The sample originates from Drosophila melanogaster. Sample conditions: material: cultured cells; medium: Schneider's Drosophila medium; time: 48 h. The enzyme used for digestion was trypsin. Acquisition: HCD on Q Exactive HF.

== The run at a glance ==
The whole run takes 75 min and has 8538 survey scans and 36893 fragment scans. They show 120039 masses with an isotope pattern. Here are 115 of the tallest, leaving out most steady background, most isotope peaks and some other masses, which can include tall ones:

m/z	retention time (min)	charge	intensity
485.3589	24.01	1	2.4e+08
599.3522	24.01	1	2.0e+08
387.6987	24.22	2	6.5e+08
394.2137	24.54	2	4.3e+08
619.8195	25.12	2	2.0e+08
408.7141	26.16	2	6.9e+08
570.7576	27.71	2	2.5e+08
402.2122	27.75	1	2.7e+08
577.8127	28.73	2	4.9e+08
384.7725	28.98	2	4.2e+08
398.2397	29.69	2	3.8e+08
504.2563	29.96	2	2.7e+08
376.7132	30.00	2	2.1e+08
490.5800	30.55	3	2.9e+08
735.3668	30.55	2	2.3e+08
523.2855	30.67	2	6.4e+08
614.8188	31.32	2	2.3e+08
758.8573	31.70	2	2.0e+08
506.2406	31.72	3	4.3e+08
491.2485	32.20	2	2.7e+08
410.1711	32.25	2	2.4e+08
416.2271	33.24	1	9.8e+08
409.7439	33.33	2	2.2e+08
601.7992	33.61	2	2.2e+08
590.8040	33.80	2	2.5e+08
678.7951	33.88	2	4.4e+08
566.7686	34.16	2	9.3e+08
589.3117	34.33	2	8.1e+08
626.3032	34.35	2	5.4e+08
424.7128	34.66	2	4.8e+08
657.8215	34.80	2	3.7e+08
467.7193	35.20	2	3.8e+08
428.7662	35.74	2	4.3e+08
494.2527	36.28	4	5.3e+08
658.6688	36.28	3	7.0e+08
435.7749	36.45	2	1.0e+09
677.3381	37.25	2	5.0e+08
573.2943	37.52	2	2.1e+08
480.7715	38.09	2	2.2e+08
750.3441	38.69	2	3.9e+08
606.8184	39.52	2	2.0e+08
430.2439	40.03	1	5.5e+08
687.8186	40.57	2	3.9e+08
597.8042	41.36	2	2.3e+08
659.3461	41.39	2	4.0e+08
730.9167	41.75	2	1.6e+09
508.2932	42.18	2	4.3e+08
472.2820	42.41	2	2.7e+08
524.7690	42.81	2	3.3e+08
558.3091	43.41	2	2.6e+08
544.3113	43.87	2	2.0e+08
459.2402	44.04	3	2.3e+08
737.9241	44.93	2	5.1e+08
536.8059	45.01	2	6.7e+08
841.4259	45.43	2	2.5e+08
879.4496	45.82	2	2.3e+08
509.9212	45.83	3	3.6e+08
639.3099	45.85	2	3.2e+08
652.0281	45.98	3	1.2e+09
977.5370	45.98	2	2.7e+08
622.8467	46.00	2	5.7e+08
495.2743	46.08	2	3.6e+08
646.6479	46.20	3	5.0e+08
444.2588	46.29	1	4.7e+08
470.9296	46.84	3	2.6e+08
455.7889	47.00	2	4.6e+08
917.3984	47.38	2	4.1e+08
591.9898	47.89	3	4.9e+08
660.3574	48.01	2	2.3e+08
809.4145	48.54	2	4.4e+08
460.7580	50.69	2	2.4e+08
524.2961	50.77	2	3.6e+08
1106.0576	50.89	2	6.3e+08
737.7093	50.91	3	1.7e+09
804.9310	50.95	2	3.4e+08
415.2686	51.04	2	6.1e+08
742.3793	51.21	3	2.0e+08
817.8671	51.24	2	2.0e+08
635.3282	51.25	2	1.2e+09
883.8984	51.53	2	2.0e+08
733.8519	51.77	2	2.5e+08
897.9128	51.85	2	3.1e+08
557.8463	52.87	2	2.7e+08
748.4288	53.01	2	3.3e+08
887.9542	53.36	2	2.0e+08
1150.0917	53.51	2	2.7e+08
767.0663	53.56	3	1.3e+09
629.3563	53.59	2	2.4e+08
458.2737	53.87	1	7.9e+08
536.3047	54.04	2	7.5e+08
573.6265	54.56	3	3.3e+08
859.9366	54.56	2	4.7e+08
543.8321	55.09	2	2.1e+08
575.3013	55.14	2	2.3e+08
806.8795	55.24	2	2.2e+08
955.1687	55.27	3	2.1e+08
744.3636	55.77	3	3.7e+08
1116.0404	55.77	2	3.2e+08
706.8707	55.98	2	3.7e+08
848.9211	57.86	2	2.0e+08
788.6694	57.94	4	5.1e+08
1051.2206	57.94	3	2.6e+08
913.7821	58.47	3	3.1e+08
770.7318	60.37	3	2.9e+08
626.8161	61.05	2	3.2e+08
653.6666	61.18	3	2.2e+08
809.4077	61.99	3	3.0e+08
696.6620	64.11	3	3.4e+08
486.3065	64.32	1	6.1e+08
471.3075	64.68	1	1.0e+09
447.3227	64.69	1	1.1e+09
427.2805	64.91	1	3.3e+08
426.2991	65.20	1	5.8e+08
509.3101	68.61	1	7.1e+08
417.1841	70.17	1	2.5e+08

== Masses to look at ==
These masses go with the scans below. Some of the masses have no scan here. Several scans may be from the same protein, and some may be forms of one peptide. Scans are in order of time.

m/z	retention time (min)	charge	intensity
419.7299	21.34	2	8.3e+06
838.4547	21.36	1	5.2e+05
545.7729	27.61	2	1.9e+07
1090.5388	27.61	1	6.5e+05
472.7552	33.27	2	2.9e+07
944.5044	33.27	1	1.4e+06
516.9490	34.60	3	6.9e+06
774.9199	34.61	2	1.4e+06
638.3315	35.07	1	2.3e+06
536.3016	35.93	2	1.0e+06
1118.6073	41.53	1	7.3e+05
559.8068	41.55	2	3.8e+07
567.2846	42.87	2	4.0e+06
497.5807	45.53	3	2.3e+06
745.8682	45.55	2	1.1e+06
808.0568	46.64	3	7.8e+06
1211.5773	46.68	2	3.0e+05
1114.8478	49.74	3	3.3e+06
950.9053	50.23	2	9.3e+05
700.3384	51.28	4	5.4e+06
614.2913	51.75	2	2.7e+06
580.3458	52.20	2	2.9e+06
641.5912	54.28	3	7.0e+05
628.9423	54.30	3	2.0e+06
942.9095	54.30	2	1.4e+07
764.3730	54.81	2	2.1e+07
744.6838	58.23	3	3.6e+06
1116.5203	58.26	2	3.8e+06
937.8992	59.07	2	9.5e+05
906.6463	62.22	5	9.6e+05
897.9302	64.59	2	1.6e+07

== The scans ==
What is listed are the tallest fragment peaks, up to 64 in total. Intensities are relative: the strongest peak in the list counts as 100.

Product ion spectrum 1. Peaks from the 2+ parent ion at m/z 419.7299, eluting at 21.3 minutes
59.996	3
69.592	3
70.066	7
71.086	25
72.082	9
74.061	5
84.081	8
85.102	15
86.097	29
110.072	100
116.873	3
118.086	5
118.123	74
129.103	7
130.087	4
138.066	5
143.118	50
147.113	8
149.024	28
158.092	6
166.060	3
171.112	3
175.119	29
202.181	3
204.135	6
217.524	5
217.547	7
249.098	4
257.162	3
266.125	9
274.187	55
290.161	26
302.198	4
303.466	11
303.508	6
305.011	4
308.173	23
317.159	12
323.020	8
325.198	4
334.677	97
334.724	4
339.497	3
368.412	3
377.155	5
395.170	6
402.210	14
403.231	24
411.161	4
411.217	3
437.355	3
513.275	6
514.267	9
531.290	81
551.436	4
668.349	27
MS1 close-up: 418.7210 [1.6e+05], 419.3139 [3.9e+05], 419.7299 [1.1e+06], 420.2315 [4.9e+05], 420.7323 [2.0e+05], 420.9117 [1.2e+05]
What each peak is: y1+ = 175.119 | y2+ = 274.187 | y3+ = 403.231 | y4+ = 531.290 | y5+ = 668.349 | y5++ = 334.677 | b2+ = 171.112 | b3+ = 308.173 | y1-NH3+ = 158.092 | y2-NH3+ = 257.162 | y4-H2O+ = 513.275 | y4-NH3+ = 514.267 | b3-H2O+ = 290.161 | a2+ = 143.118 | precursor-NH3++ = 411.217 | HQ internal = 266.125 | HQE-H2O internal = 377.155 | HQE internal = 395.170 | Imm-V = 72.082 | Imm-L/I = 86.097 | Imm-H = 110.072
Putative peptide: GLHQEVR
Confidence: high
Alternative assignments: -
Source protein: Vinculin (Vinc, O46037)

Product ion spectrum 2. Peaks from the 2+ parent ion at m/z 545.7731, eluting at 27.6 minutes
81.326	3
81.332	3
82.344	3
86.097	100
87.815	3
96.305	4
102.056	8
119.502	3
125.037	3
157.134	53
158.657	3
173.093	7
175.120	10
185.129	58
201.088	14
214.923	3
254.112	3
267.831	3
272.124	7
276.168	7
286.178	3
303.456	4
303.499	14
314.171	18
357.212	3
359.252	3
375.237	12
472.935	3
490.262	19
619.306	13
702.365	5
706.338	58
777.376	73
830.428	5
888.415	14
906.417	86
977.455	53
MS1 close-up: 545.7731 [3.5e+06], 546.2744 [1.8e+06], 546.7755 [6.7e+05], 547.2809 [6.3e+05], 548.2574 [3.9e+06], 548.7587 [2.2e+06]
What each peak is: y1+ = 175.120 | y2+ = 276.168 | y3+ = 375.237 | y4+ = 490.262 | y5+ = 619.306 | y6+ = 706.338 | y7+ = 777.376 | y8+ = 906.417 | y9+ = 977.455 | b2+ = 185.129 | b3+ = 314.171 | y8-H2O+ = 888.415 | a2+ = 157.134 | a3+ = 286.178 | AE-CO internal = 173.093 | AE internal = 201.088 | AEA-H2O internal = 254.112 | AEA internal = 272.124 | Imm-L/I = 86.097 | Imm-E = 102.056
Putative peptide: IAEASEDVTR
Confidence: high
Alternative assignments: -
Source protein: Vinculin (Vinc, O46037)

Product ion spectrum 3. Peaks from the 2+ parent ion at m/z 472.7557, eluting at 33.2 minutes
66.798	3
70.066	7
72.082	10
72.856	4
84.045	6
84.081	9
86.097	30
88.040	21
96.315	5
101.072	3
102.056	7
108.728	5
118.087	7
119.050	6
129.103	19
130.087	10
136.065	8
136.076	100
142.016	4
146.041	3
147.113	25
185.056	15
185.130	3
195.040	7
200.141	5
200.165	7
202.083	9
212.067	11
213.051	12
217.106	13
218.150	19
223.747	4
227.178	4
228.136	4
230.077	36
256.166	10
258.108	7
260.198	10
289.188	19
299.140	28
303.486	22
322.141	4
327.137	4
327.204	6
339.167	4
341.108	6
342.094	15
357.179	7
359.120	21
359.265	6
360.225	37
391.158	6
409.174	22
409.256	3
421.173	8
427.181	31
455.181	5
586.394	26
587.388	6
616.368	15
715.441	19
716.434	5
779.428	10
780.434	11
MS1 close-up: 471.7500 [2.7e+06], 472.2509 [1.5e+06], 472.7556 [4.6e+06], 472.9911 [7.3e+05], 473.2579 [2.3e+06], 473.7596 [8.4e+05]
What each peak is: y1+ = 147.113 | y2+ = 218.150 | y3+ = 289.188 | y4+ = 360.225 | y6+ = 586.394 | y7+ = 715.441 | b2+ = 230.077 | b3+ = 359.120 | y1-H2O+ = 129.103 | y1-NH3+ = 130.087 | y2-H2O+ = 200.141 | b2-H2O+ = 212.067 | b2-NH3+ = 213.051 | b3-H2O+ = 341.108 | b3-NH3+ = 342.094 | b4-NH3+ = 455.181 | a1+ = 88.040 | a2+ = 202.083 | IAA internal = 256.166 | IAAA internal = 327.204 | NEI-H2O internal = 339.167 | NEI internal = 357.179 | Imm-E-H2O = 84.045 | Imm-K-NH3 = 84.081 | Imm-L/I = 86.097 | Imm-E = 102.056
Putative peptide: DNEIIAAAK
Confidence: high
Alternative assignments: -
Source protein: Vinculin (Vinc, O46037)

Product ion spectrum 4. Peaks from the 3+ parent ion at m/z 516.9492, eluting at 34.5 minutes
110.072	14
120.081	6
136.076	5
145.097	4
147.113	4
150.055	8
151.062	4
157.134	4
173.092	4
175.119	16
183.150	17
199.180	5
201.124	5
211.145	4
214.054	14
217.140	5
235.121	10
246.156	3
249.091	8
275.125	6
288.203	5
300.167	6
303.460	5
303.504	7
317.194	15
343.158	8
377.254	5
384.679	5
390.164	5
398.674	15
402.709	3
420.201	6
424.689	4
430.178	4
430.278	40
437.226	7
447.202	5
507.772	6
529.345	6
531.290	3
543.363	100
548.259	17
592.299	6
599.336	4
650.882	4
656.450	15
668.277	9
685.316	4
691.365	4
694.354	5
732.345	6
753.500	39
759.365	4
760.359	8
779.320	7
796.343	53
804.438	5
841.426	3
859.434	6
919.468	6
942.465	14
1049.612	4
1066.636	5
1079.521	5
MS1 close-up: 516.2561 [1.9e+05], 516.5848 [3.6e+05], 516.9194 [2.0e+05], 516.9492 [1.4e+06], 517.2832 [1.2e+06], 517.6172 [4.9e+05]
What each peak is: y1+ = 175.119 | y2+ = 246.156 | y3+ = 317.194 | y4+ = 430.278 | y5+ = 543.363 | y6+ = 656.450 | y7+ = 753.500 | y7++ = 377.254 | y10+ = 1066.636 | y12++ = 650.882 | b2+ = 249.091 | b6+ = 668.277 | b7+ = 796.343 | b7++ = 398.674 | b8++ = 447.202 | y3-NH3+ = 300.167 | y10-NH3+ = 1049.612 | b7-CH4SO+ = 732.345 | b7-NH3+ = 779.320 | b7-NH3++ = 390.164 | PI-CO internal = 183.150 | PI internal = 211.145 | PH internal = 235.121 | PHAN internal = 420.201 | PHANQ internal = 548.259 | Imm-H = 110.072
Putative peptide: TM(ox)PHANQPILIAAR
Confidence: high
Alternative assignments: -
Source protein: Vinculin (Vinc, O46037)

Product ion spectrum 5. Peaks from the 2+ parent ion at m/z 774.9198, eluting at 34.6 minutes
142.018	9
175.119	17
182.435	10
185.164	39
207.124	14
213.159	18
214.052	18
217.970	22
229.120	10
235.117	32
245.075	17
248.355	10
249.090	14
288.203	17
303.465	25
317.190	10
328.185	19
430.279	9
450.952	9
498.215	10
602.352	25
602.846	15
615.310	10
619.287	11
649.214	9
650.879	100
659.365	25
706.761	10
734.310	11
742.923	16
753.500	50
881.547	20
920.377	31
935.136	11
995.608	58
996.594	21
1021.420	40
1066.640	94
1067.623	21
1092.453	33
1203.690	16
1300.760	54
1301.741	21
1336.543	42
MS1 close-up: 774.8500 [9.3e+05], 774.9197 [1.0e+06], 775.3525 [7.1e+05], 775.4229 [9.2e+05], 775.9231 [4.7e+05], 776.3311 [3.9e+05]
Same neutral mass as scan 4, at another charge and at about the same time. Shared peaks include scan 4's b2+, y1+, y3+, y4+, y7+, y10+ and y12++.
What each peak is: y1+ = 175.119 | y3+ = 317.190 | y4+ = 430.279 | y7+ = 753.500 | y8+ = 881.547 | y9+ = 995.608 | y10+ = 1066.640 | y11+ = 1203.690 | y11++ = 602.352 | y12+ = 1300.760 | y12++ = 650.879 | b2+ = 249.090 | precursor-CH4SO++ = 742.923 | PH-CO internal = 207.124 | PH internal = 235.117
Putative peptide: TM(ox)PHANQPILIAAR
Confidence: high
Alternative assignments: -
Source protein: Vinculin (Vinc, O46037)

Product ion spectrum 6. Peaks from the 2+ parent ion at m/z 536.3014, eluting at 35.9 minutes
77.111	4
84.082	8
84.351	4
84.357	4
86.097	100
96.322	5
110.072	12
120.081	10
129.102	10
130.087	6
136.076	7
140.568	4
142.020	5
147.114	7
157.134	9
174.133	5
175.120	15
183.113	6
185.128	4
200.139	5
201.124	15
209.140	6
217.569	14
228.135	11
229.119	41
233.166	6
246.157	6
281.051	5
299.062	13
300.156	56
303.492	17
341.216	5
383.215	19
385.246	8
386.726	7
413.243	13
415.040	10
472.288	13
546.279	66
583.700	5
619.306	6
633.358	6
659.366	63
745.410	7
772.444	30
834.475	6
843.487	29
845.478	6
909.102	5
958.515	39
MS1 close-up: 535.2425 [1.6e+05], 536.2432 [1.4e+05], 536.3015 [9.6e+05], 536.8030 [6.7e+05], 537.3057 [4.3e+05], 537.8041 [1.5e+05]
What each peak is: y1+ = 175.120 | y2+ = 246.157 | y3+ = 383.215 | y4+ = 546.279 | y5+ = 659.366 | y6+ = 772.444 | y6++ = 386.726 | y7+ = 843.487 | y8+ = 958.515 | b2+ = 229.119 | b3+ = 300.156 | b4+ = 413.243 | a2+ = 201.124 | a4+ = 385.246 | AL-CO internal = 157.134 | AL internal = 185.128 | Imm-L/I = 86.097 | Imm-H = 110.072 | Imm-Y = 136.076
Putative peptide: IDALIYHAR
Confidence: high
Alternative assignments: -
Source protein: Secretory 24AB, isoform A (Sec24AB, A1Z813)

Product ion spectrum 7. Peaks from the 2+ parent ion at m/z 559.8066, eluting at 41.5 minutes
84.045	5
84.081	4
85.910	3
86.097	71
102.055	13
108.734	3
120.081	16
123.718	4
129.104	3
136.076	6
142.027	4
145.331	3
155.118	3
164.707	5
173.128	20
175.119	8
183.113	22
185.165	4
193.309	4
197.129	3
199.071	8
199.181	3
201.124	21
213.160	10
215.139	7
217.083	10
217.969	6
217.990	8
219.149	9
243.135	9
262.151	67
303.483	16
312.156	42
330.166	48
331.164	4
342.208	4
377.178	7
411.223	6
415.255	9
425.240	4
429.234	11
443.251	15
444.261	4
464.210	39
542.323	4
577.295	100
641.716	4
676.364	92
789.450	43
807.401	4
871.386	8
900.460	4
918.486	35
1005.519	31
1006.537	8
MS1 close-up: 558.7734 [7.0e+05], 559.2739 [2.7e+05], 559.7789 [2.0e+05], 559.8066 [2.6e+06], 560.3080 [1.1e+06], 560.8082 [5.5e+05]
What each peak is: y1+ = 175.119 | y2+ = 262.151 | y3+ = 377.178 | y4+ = 464.210 | y5+ = 577.295 | y6+ = 676.364 | y7+ = 789.450 | y8+ = 918.486 | y9+ = 1005.519 | b2+ = 201.124 | b3+ = 330.166 | b4+ = 443.251 | b5+ = 542.323 | b2-H2O+ = 183.113 | b3-H2O+ = 312.156 | b4-H2O+ = 425.240 | a2+ = 173.128 | a4+ = 415.255 | LV-CO internal = 185.165 | SE-H2O internal = 199.071 | LV internal = 213.160 | EL-CO internal = 215.139 | SE internal = 217.083 | EL internal = 243.135 | SELV internal = 429.234 | Imm-E-H2O = 84.045 | Imm-L/I = 86.097 | Imm-E = 102.055
Putative peptide: LSELVLSDSR
Confidence: high
Alternative assignments: -
Source protein: Vinculin (Vinc, O46037)

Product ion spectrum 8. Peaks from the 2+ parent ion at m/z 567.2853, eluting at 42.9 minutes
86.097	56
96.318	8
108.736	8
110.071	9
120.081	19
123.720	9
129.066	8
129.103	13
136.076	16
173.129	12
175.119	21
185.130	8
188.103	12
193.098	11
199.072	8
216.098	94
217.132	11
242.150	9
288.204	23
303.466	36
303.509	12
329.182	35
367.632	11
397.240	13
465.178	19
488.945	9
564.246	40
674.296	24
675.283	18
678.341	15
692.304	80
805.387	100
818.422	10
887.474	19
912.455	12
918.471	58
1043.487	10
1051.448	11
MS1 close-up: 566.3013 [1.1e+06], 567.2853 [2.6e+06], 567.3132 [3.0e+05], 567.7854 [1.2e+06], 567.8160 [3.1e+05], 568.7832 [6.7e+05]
What each peak is: y1+ = 175.119 | y3+ = 465.178 | y4+ = 564.246 | y5+ = 692.304 | y6+ = 805.387 | y7+ = 918.471 | b2+ = 216.098 | b3+ = 329.182 | y5-H2O+ = 674.296 | y5-NH3+ = 675.283 | b2-NH3+ = 199.072 | a2+ = 188.103 | LQ internal = 242.150 | Imm-L/I = 86.097
Putative peptide: TNLLQVC[+58.0055]ER
Confidence: fairly high
Alternative assignments: -
Source protein: Vinculin (Vinc, O46037)

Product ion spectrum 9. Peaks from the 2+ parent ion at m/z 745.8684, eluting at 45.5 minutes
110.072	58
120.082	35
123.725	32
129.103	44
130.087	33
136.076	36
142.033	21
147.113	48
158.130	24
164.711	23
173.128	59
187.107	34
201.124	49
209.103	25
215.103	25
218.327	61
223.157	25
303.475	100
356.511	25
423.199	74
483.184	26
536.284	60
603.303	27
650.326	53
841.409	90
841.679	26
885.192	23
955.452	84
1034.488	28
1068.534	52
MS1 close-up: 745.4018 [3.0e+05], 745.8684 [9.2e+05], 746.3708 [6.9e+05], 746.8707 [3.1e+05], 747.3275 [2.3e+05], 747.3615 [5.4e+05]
What each peak is: y1+ = 147.113 | y7+ = 841.409 | y8+ = 955.452 | y9+ = 1068.534 | y10++ = 603.303 | b2+ = 215.103 | b4+ = 423.199 | b5+ = 536.284 | b6+ = 650.326 | b10+ = 1034.488 | y1-H2O+ = 129.103 | y1-NH3+ = 130.087 | a2+ = 187.107 | AH internal = 209.103 | Imm-H = 110.072 | Imm-F = 120.082 | Imm-Y = 136.076
Putative peptide: DVAHLNPATDFYK
Confidence: high
Alternative assignments: -
Source protein: Secretory 24AB, isoform A (Sec24AB, A1Z813)

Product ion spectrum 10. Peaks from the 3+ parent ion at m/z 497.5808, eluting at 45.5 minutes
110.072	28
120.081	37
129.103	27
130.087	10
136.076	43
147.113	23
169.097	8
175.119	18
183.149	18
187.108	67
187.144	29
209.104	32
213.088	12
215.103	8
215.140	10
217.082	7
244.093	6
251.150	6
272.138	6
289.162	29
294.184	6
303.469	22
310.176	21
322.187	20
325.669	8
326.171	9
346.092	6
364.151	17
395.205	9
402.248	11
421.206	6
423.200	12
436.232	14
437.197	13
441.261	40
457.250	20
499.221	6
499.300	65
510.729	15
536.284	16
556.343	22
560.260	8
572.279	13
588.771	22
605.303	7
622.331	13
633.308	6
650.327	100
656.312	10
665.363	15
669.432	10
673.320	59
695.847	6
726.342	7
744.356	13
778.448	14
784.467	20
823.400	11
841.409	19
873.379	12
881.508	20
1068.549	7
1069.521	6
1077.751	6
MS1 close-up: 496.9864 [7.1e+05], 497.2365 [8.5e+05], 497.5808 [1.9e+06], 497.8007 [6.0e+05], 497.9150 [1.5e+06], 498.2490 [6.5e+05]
The same neutral mass as scan 9, at another charge and at about the same time. Recurring here: scan 9's b2+, b4+, b5+, b6+, y1+, y7+ and y9+.
What each peak is: y1+ = 147.113 | y2+ = 310.176 | y3+ = 457.250 | y4+ = 572.279 | y5+ = 673.320 | y6+ = 744.356 | y7+ = 841.409 | y7++ = 421.206 | y9+ = 1068.549 | b2+ = 215.103 | b4+ = 423.200 | b5+ = 536.284 | b6+ = 650.327 | b6++ = 325.669 | y1-H2O+ = 129.103 | y1-NH3+ = 130.087 | y6-H2O+ = 726.342 | y7-H2O+ = 823.400 | b6-NH3+ = 633.308 | a2+ = 187.108 | a4+ = 395.205 | a6+ = 622.331 | PA internal = 169.097 | AH internal = 209.104 | TD internal = 217.082 | HL internal = 251.150 | AHL internal = 322.187 | TDF internal = 364.151 | AHLN internal = 436.232 | Imm-H = 110.072 | Imm-F = 120.081 | Imm-Y = 136.076
Putative peptide: DVAHLNPATDFYK
Confidence: high
Alternative assignments: -
Source protein: Secretory 24AB, isoform A (Sec24AB, A1Z813)
Probable second peptide in the scan: KDDDVYHFVGYM(ox)PIGGR (4+), giving y1+ = 175.119 | y3+ = 289.162 | y4+ = 402.248 | y5+ = 499.300 | b7+ = 873.379

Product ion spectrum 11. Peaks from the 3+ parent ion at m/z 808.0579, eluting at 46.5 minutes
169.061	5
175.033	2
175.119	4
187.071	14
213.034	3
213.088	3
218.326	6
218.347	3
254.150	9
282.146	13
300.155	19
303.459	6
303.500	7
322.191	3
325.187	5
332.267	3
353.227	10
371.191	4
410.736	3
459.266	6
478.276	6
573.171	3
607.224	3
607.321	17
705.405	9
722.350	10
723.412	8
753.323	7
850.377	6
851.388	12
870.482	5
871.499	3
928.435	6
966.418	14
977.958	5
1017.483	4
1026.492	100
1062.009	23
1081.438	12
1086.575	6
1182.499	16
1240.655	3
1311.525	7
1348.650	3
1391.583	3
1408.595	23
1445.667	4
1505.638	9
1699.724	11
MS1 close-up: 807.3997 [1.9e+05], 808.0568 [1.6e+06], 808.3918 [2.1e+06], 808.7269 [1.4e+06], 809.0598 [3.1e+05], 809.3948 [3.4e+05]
What each peak is: y1+ = 175.119 | y2+ = 322.191 | y4+ = 478.276 | y5+ = 607.321 | y6+ = 722.350 | y7+ = 851.388 | y8+ = 966.418 | y9+ = 1081.438 | y10+ = 1182.499 | y11+ = 1311.525 | y12+ = 1408.595 | y13+ = 1505.638 | y13++ = 753.323 | y15+ = 1699.724 | y15++ = 850.377 | y16++ = 928.435 | y17++ = 977.958 | y18++ = 1026.492 | y19++ = 1062.009 | b2+ = 187.071 | b3+ = 300.155 | b4+ = 371.191 | b7+ = 723.412 | b8++ = 410.736 | b9++ = 459.266 | b12+ = 1240.655 | y12-NH3+ = 1391.583 | y18-H2O++ = 1017.483 | b2-H2O+ = 169.061 | b3-H2O+ = 282.146 | b7-H2O+ = 705.405 | PVR internal = 353.227
Putative peptide: EGLAPVRPPPPETDDEDEGVFR
Confidence: high
Alternative assignments: -
Source protein: Vinculin (Vinc, O46037)

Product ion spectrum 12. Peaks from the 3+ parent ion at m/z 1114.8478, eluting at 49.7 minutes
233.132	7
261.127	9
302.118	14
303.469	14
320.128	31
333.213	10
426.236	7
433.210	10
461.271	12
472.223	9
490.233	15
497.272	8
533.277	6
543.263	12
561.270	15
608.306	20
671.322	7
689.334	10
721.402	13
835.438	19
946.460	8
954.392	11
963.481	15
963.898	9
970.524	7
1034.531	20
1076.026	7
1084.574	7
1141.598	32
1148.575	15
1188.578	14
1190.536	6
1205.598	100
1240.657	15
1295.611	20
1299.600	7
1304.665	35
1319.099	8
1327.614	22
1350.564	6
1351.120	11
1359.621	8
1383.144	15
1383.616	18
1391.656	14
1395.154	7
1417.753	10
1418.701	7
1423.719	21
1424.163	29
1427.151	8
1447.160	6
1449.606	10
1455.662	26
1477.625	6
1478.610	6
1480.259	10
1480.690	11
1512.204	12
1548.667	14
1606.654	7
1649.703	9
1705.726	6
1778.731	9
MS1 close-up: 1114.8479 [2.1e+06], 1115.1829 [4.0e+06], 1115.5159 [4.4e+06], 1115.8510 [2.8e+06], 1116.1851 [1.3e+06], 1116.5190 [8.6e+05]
What each peak is: y3+ = 333.213 | y4+ = 461.271 | y19++ = 1076.026 | y24++ = 1327.614 | y26++ = 1427.151 | y27++ = 1455.662 | y28++ = 1512.204 | b3+ = 320.128 | b4+ = 433.210 | b5+ = 490.233 | b6+ = 561.270 | b7+ = 689.334 | b14+ = 1477.625 | b15+ = 1548.667 | b16+ = 1649.703 | b17+ = 1778.731 | y24-NH3++ = 1319.099 | y27-NH3++ = 1447.160 | b3-H2O+ = 302.118 | b5-CH4SO+ = 426.236 | b5-H2O+ = 472.223 | b6-CH4SO+ = 497.272 | b6-H2O+ = 543.263 | b7-H2O+ = 671.322 | b26-H2O++ = 1351.120 | a6+ = 533.277
Putative peptide: ATM(ox)LGAQGSDEDREATEMLVGNAQNLM(diox)QSVK
Confidence: very low
Alternative assignments: ATM(ox)LGAQGSDEDREATEM(diox)LVGNAQNLMQSVK [very low]
The doubt is over which residue is modified.
Source protein: Vinculin (Vinc, O46037), if the peptide is right

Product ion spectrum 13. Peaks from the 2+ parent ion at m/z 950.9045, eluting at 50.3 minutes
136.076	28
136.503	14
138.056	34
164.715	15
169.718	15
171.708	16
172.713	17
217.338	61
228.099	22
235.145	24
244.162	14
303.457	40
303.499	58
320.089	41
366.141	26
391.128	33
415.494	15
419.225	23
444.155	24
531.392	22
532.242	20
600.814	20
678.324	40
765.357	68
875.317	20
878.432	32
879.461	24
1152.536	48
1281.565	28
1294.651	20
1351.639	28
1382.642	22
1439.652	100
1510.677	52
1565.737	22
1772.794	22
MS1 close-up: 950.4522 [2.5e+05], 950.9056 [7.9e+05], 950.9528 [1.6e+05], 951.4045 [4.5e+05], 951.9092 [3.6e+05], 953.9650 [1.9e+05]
What each peak is: y4+ = 419.225 | y6+ = 678.324 | y7+ = 765.357 | y8+ = 878.432 | y10+ = 1152.536 | y11+ = 1281.565 | y12+ = 1382.642 | y13+ = 1439.652 | y14+ = 1510.677 | b3+ = 320.089 | b4+ = 391.128 | b5-H2O+ = 444.155
Putative peptide: SC[+58.0055]AAAGTEC[+58.0055]LISGW[+15.9949]GNTK
Confidence: low
Alternative assignments: -
Source protein: Trypsin (P00761, Sus scrofa), a common contaminant, if the peptide is right

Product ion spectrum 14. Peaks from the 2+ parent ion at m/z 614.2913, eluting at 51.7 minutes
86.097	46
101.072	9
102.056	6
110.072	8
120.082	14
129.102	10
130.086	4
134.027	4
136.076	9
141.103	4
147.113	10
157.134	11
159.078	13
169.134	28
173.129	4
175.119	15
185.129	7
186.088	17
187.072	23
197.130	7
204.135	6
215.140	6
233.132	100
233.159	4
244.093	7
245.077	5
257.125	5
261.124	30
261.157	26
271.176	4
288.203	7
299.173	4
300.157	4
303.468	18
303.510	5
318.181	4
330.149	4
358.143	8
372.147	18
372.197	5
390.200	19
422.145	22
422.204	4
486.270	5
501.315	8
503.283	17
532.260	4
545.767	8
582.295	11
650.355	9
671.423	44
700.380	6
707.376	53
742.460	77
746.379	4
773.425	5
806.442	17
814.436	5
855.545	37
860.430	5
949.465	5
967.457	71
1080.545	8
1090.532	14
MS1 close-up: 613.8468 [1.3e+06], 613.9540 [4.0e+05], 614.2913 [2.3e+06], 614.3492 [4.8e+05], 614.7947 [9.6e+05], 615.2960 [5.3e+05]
What each peak is: y1+ = 147.113 | y2+ = 204.135 | y3+ = 261.157 | y4+ = 390.200 | y5+ = 503.283 | y6+ = 650.355 | y7+ = 707.376 | y8+ = 806.442 | y9+ = 967.457 | y10+ = 1080.545 | b2+ = 261.124 | b3+ = 422.145 | y1-H2O+ = 129.102 | y1-NH3+ = 130.086 | y10-NH3++ = 532.260 | b2-CH4SO+ = 197.130 | b3-CH4SO+ = 358.143 | a2+ = 233.132 | precursor-CH4SO++ = 582.295 | EG-CO internal = 159.078 | EG internal = 187.072 | EGG internal = 244.093 | LEG internal = 300.157 | GFL internal = 318.181 | Imm-L/I = 86.097 | Imm-E = 102.056 | Imm-F = 120.082
Putative peptide: M[+15.9949]IC[+58.0055]VGFLEGGK
Confidence: fairly high
Alternative assignments: -
Source protein: Trypsin (P00761, Sus scrofa), a common contaminant

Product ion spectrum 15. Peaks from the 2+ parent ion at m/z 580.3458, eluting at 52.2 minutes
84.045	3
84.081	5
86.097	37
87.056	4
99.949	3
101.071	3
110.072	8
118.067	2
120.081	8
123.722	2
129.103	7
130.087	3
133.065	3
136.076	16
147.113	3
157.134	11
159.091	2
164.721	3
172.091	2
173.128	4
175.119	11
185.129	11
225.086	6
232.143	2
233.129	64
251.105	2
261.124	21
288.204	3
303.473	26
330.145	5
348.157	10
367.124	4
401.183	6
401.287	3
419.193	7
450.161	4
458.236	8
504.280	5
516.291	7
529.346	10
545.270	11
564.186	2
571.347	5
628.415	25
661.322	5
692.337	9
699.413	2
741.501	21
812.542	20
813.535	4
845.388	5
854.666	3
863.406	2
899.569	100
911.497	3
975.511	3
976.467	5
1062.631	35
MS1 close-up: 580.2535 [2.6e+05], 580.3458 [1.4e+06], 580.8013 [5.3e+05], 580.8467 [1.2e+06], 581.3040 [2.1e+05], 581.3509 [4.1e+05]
What each peak is: y1+ = 175.119 | y2+ = 288.204 | y3+ = 401.287 | y4+ = 529.346 | y5+ = 628.415 | y6+ = 741.501 | y7+ = 812.542 | y8+ = 899.569 | y9+ = 1062.631 | b2+ = 261.124 | b3+ = 348.157 | b4+ = 419.193 | b3-H2O+ = 330.145 | b4-H2O+ = 401.183 | a2+ = 233.129 | precursor-H2O++ = 571.347 | AL-CO internal = 157.134 | AL internal = 185.129 | YS internal = 251.105 | Imm-Q-NH3 = 84.045 | Imm-L/I = 86.097 | Imm-Q = 101.071 | Imm-Y = 136.076
Putative peptide: PYSALVQIIR
Confidence: high
Alternative assignments: -
Source protein: Secretory 24AB, isoform A (Sec24AB, A1Z813)

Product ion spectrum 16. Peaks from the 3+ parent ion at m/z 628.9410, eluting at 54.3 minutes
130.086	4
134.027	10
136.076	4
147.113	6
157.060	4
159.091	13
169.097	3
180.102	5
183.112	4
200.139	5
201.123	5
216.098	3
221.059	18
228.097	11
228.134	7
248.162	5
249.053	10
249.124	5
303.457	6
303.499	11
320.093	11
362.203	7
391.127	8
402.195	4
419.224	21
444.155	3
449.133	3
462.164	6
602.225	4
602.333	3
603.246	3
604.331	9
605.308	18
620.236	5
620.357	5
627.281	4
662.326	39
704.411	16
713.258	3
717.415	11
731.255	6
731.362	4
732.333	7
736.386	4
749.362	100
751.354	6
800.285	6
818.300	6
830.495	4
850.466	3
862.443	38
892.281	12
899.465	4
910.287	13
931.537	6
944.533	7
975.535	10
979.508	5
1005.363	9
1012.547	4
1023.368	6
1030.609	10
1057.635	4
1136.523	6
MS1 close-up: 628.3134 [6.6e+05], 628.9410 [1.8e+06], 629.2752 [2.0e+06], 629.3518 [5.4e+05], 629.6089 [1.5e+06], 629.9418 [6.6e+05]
What each peak is: y1+ = 147.113 | y2+ = 248.162 | y3+ = 362.203 | y4+ = 419.224 | y5+ = 605.308 | y6+ = 662.326 | y7+ = 749.362 | y8+ = 862.443 | y9+ = 975.535 | y10+ = 1136.523 | b2+ = 249.053 | b3+ = 320.093 | b4+ = 391.127 | b5+ = 462.164 | b7+ = 620.236 | b9+ = 910.287 | b10+ = 1023.368 | y1-NH3+ = 130.086 | y4-NH3+ = 402.195 | y7-H2O+ = 731.362 | y7-NH3+ = 732.333 | b5-H2O+ = 444.155 | b7-H2O+ = 602.225 | b8-H2O+ = 731.255 | b9-H2O+ = 892.281 | b10-H2O+ = 1005.363 | a2+ = 221.059 | IS-H2O internal = 183.112 | IS internal = 201.123 | NT internal = 216.098 | GTEC[+58.0055] internal = 449.133 | Imm-W = 159.091
Putative peptide: SC[+58.0055]AAAGTEC[+58.0055]LISGWGNTK
Confidence: fairly high
Alternative assignments: -
Source protein: Trypsin (P00761, Sus scrofa), a common contaminant

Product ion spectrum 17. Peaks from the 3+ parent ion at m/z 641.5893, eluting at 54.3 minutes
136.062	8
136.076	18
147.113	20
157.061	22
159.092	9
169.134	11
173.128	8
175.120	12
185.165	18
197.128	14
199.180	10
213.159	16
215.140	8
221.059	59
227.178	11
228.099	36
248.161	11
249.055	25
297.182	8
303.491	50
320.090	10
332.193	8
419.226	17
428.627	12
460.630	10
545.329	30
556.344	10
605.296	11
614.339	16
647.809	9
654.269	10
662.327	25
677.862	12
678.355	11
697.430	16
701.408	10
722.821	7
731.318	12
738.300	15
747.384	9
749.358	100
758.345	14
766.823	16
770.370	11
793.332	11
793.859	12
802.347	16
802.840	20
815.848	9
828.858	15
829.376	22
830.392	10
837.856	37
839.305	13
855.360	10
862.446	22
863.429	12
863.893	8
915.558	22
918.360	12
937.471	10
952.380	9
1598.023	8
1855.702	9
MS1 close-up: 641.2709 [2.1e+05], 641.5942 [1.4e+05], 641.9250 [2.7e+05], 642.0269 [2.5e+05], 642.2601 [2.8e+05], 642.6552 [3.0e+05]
What each peak is: y1+ = 147.113 | y2+ = 248.161 | y4+ = 419.226 | y5+ = 605.296 | y6+ = 662.327 | y7+ = 749.358 | y8+ = 862.446 | y14++ = 766.823 | y15++ = 802.347 | y16++ = 837.856 | y17++ = 918.360 | b2+ = 249.055 | b3+ = 320.090 | y15-H2O++ = 793.332 | y16-H2O++ = 828.858 | a2+ = 221.059 | LI-CO internal = 199.180 | LI internal = 227.178 | Imm-W = 159.092
Putative peptide: SC(cm)AAAGTEC(cm)LISGWGNTK with a calcium ion in place of two protons (+37.947 Da) (unlocalised)
Confidence: low
Alternative assignments: -
Source protein: Trypsin (P00761, Sus scrofa), a common contaminant, if the peptide is right

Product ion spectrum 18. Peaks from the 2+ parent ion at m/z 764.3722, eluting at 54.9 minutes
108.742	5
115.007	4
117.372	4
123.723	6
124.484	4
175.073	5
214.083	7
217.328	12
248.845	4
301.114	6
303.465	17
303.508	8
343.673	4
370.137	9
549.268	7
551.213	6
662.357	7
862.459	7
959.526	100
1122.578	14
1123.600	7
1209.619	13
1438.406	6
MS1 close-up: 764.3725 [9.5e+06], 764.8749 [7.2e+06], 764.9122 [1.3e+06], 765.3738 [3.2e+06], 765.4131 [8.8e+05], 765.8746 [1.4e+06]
What each peak is: y4+ = 549.268 | y5+ = 662.357 | y7+ = 862.459 | y8+ = 959.526 | y9+ = 1122.578 | y10+ = 1209.619 | b2+ = 175.073 | b3-H2O+ = 214.083 | b4-H2O+ = 301.114 | b6-H2O+ = 551.213
Putative peptide: SSGSSYPSLLQC[+58.0055]LK
Confidence: fairly high
Alternative assignments: -
Source protein: Trypsin (P00761, Sus scrofa), a common contaminant

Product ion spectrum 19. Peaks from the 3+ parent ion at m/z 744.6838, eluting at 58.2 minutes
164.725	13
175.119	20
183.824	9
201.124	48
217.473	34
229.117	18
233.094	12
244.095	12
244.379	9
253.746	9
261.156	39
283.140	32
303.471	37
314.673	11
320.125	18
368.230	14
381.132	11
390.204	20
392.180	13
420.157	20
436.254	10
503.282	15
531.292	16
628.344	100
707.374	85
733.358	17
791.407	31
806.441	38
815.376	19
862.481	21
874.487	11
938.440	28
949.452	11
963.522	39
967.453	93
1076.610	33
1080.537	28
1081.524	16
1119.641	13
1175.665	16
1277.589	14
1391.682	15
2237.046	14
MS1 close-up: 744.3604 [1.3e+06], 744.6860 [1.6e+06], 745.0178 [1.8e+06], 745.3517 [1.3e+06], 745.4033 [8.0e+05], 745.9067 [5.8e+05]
Relative to scan 14, the neutral mass is about 1004.46 Da heavier. The peaks in common include that scan's y3+, y4+, y5+, y7+, y8+, y9+ and y10+.
What each peak is: y3+ = 261.156 | y4+ = 390.204 | y5+ = 503.282 | y7+ = 707.374 | y8+ = 806.441 | y9+ = 967.453 | y10+ = 1080.537 | b7+ = 733.358 | y9-H2O+ = 949.452 | b3-H2O+ = 320.125 | EGG internal = 244.095 | PGQ internal = 283.140 | TGNM[+15.9949] internal = 420.157
Putative peptide: SSYPGQITGNM[+15.9949]IC[+58.0055]VGFLEGGK
Confidence: fairly high
Alternative assignments: -
Source protein: Trypsin (P00761, Sus scrofa), a common contaminant

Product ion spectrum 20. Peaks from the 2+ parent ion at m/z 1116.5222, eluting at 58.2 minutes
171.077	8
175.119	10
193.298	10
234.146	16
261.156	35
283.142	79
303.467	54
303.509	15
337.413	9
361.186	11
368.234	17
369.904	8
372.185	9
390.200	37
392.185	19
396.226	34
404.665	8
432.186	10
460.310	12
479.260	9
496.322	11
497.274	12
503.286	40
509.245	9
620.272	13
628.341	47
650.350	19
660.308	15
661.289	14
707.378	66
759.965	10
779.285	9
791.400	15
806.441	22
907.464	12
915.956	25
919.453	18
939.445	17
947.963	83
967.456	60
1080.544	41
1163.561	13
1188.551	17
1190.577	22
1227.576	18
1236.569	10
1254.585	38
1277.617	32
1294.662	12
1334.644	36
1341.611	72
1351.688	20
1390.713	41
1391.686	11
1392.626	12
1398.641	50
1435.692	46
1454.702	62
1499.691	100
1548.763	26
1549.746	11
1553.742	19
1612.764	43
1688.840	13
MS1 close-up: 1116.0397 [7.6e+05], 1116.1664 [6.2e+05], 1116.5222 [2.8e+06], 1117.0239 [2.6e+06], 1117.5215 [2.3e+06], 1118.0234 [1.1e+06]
Same neutral mass as scan 19, in a different charge state and at about the same time. Shared peaks include that scan's y3+, y4+, y5+, y7+, y8+, y9+ and y10+.
What each peak is: y3+ = 261.156 | y4+ = 390.200 | y5+ = 503.286 | y6+ = 650.350 | y7+ = 707.378 | y8+ = 806.441 | y9+ = 967.456 | y10+ = 1080.544 | y11+ = 1227.576 | y12+ = 1341.611 | y13+ = 1398.641 | y14+ = 1499.691 | y15+ = 1612.764 | y18++ = 947.963 | b6+ = 620.272 | y4-H2O+ = 372.185 | y12-CH4SO+ = 1277.617 | y13-CH4SO+ = 1334.644 | y14-CH4SO+ = 1435.692 | y18-CH4SO++ = 915.956 | y18-NH3++ = 939.445 | PGQ internal = 283.142 | PGQI internal = 396.226 | PGQIT internal = 497.274
Putative peptide: SSYPGQITGNM[+15.9949]IC[+58.0055]VGFLEGGK
Confidence: fairly high
Alternative assignments: -
Source protein: Trypsin (P00761, Sus scrofa), a common contaminant

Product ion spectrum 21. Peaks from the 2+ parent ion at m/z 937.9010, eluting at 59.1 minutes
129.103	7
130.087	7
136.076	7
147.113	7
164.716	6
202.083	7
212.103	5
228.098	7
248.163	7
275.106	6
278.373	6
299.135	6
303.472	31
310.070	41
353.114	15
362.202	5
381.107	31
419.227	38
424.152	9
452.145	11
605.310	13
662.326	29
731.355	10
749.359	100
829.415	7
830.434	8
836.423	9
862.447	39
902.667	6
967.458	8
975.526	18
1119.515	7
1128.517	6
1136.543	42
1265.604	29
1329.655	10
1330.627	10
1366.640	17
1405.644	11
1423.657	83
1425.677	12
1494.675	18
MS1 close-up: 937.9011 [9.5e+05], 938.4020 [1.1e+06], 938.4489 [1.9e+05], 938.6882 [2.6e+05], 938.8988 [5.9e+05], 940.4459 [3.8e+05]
What each peak is: y1+ = 147.113 | y2+ = 248.163 | y3+ = 362.202 | y4+ = 419.227 | y5+ = 605.310 | y6+ = 662.326 | y7+ = 749.359 | y8+ = 862.447 | y9+ = 975.526 | y10+ = 1136.543 | y11+ = 1265.604 | y12+ = 1366.640 | y13+ = 1423.657 | y14+ = 1494.675 | b3+ = 310.070 | b4+ = 381.107 | b5+ = 452.145 | y1-H2O+ = 129.103 | y1-NH3+ = 130.087 | y7-H2O+ = 731.355 | y10-NH3+ = 1119.515 | y13-H2O+ = 1405.644 | a4+ = 353.114 | a5+ = 424.152 | C[+58.0055]L internal = 275.106
Putative peptide: SC[+47.9847]AAAGTEC[+58.0055]LISGWGNTK
Confidence: low
Alternative assignments: -
Source protein: Trypsin (P00761, Sus scrofa), a common contaminant, if the peptide is right

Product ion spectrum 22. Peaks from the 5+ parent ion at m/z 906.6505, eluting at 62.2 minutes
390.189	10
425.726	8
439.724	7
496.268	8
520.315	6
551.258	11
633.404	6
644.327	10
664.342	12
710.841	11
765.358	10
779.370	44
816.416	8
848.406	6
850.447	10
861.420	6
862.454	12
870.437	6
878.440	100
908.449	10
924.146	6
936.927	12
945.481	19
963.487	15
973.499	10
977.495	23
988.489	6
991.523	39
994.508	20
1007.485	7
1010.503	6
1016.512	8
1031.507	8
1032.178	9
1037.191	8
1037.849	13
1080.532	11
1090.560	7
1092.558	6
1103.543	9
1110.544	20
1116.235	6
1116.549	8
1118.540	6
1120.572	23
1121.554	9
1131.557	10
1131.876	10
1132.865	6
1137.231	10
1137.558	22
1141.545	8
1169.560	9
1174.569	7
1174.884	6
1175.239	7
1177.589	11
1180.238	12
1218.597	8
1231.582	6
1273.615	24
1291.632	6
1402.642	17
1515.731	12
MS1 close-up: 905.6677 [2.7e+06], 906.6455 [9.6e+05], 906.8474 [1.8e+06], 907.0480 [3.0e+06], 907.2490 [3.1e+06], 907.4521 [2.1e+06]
What each peak is: none
Putative peptide: unidentified

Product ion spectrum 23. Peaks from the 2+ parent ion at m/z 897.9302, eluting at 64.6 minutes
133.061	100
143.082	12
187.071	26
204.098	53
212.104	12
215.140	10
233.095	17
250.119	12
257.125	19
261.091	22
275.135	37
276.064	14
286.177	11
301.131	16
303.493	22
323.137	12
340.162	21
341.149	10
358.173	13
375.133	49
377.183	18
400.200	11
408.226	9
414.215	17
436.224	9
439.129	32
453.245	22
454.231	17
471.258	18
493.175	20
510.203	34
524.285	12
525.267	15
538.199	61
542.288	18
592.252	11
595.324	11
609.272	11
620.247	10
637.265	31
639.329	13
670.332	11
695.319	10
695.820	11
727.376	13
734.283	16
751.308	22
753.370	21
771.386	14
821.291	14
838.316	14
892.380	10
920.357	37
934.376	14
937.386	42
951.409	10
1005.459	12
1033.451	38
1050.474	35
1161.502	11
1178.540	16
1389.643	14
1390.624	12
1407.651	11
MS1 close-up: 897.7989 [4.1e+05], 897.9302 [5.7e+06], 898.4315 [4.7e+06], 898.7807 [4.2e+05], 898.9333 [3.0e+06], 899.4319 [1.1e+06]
What each peak is: y1+ = 133.061 | y2+ = 204.098 | y3+ = 275.135 | b2+ = 261.091 | b3+ = 375.133 | b4+ = 538.199 | b5+ = 637.265 | b6+ = 751.308 | b7+ = 937.386 | b8+ = 1050.474 | b9+ = 1178.540 | b11+ = 1407.651 | y2-NH3+ = 187.071 | y3-H2O+ = 257.125 | y5-H2O+ = 471.258 | y7-H2O+ = 727.376 | b5-NH3+ = 620.247 | b6-NH3+ = 734.283 | b7-NH3+ = 920.357 | b8-NH3+ = 1033.451 | b9-NH3+ = 1161.502 | b11-H2O+ = 1389.643 | b11-NH3+ = 1390.624 | a2+ = 233.095 | a4+ = 510.203 | a5+ = 609.272 | AA internal = 143.082 | TI internal = 215.140 | C[+58.0055]N internal = 276.064 | TIA internal = 286.177 | NW internal = 301.131 | QQT-H2O internal = 340.162 | QQT internal = 358.173 | NYV internal = 377.183 | VNW internal = 400.200 | NWI internal = 414.215 | C[+58.0055]NY internal = 439.129
Putative peptide: VC[+58.0055]NYVNWIQQTIAAN
Confidence: fairly high
Alternative assignments: -
Source protein: Trypsin (P00761, Sus scrofa), a common contaminant

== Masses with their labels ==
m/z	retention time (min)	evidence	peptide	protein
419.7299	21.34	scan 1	GLHQEVR	Vinc
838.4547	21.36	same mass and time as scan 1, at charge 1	GLHQEVR	Vinc
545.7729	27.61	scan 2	IAEASEDVTR	Vinc
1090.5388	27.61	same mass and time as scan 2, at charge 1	IAEASEDVTR	Vinc
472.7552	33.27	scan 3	DNEIIAAAK	Vinc
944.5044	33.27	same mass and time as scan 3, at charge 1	DNEIIAAAK	Vinc
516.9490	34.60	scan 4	TM(ox)PHANQPILIAAR	Vinc
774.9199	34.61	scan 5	TM(ox)PHANQPILIAAR	Vinc
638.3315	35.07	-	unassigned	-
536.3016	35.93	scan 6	IDALIYHAR	Sec24AB
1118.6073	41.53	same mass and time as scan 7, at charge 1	LSELVLSDSR	Vinc
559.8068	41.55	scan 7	LSELVLSDSR	Vinc
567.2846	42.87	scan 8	TNLLQVC[+58.0055]ER	Vinc
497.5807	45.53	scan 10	DVAHLNPATDFYK	Sec24AB
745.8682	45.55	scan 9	DVAHLNPATDFYK	Sec24AB
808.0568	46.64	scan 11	EGLAPVRPPPPETDDEDEGVFR	Vinc
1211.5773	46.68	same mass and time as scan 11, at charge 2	EGLAPVRPPPPETDDEDEGVFR	Vinc
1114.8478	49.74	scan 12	ATM(ox)LGAQGSDEDREATEMLVGNAQNLM(diox)QSVK (only a guess)	Vinc, if the peptide is right
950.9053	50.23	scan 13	SC[+58.0055]AAAGTEC[+58.0055]LISGW[+15.9949]GNTK (only a guess)	Trypsin (P00761) of Sus scrofa, a contaminant, if the peptide is right
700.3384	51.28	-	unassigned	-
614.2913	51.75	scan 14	M[+15.9949]IC[+58.0055]VGFLEGGK	Trypsin (P00761) of Sus scrofa, a contaminant
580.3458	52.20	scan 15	PYSALVQIIR	Sec24AB
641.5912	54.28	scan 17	SC(cm)AAAGTEC(cm)LISGWGNTK with a calcium ion in place of two protons (+37.947 Da) (unlocalised) (only a guess)	Trypsin (P00761) of Sus scrofa, a contaminant, if the peptide is right
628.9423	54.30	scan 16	SC[+58.0055]AAAGTEC[+58.0055]LISGWGNTK	Trypsin (P00761) of Sus scrofa, a contaminant
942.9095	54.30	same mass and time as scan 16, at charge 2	SC[+58.0055]AAAGTEC[+58.0055]LISGWGNTK	Trypsin (P00761) of Sus scrofa, a contaminant
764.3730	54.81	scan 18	SSGSSYPSLLQC[+58.0055]LK	Trypsin (P00761) of Sus scrofa, a contaminant
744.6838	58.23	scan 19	SSYPGQITGNM[+15.9949]IC[+58.0055]VGFLEGGK	Trypsin (P00761) of Sus scrofa, a contaminant
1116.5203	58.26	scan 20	SSYPGQITGNM[+15.9949]IC[+58.0055]VGFLEGGK	Trypsin (P00761) of Sus scrofa, a contaminant
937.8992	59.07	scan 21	SC[+47.9847]AAAGTEC[+58.0055]LISGWGNTK (only a guess)	Trypsin (P00761) of Sus scrofa, a contaminant, if the peptide is right
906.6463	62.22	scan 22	unassigned	-
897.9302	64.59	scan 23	VC[+58.0055]NYVNWIQQTIAAN	Trypsin (P00761) of Sus scrofa, a contaminant

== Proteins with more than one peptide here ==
- Scans 1, 2, 3, 4, 5, 7, 8 and 11: 7 peptides of Vinculin (Vinc, O46037). These scans cover residues 762-804, 810-818, 827-836, 849-858 and 874-882 of its 961 residues. Scan 12 may belong here too.
- Scans 6, 9, 10 and 15: 3 peptides of Secretory 24AB, isoform A (Sec24AB, A1Z813). These scans cover residues 743-755, 1031-1039 and 1139-1148 of its 1184 residues.
- Scans 14, 16, 18, 19, 20 and 23: 5 peptides of Trypsin (P00761, Sus scrofa), a common contaminant. These scans cover residues 116-147, 158-178 and 217-231 of its 231 residues. Scans 13, 17 and 21 may belong here too.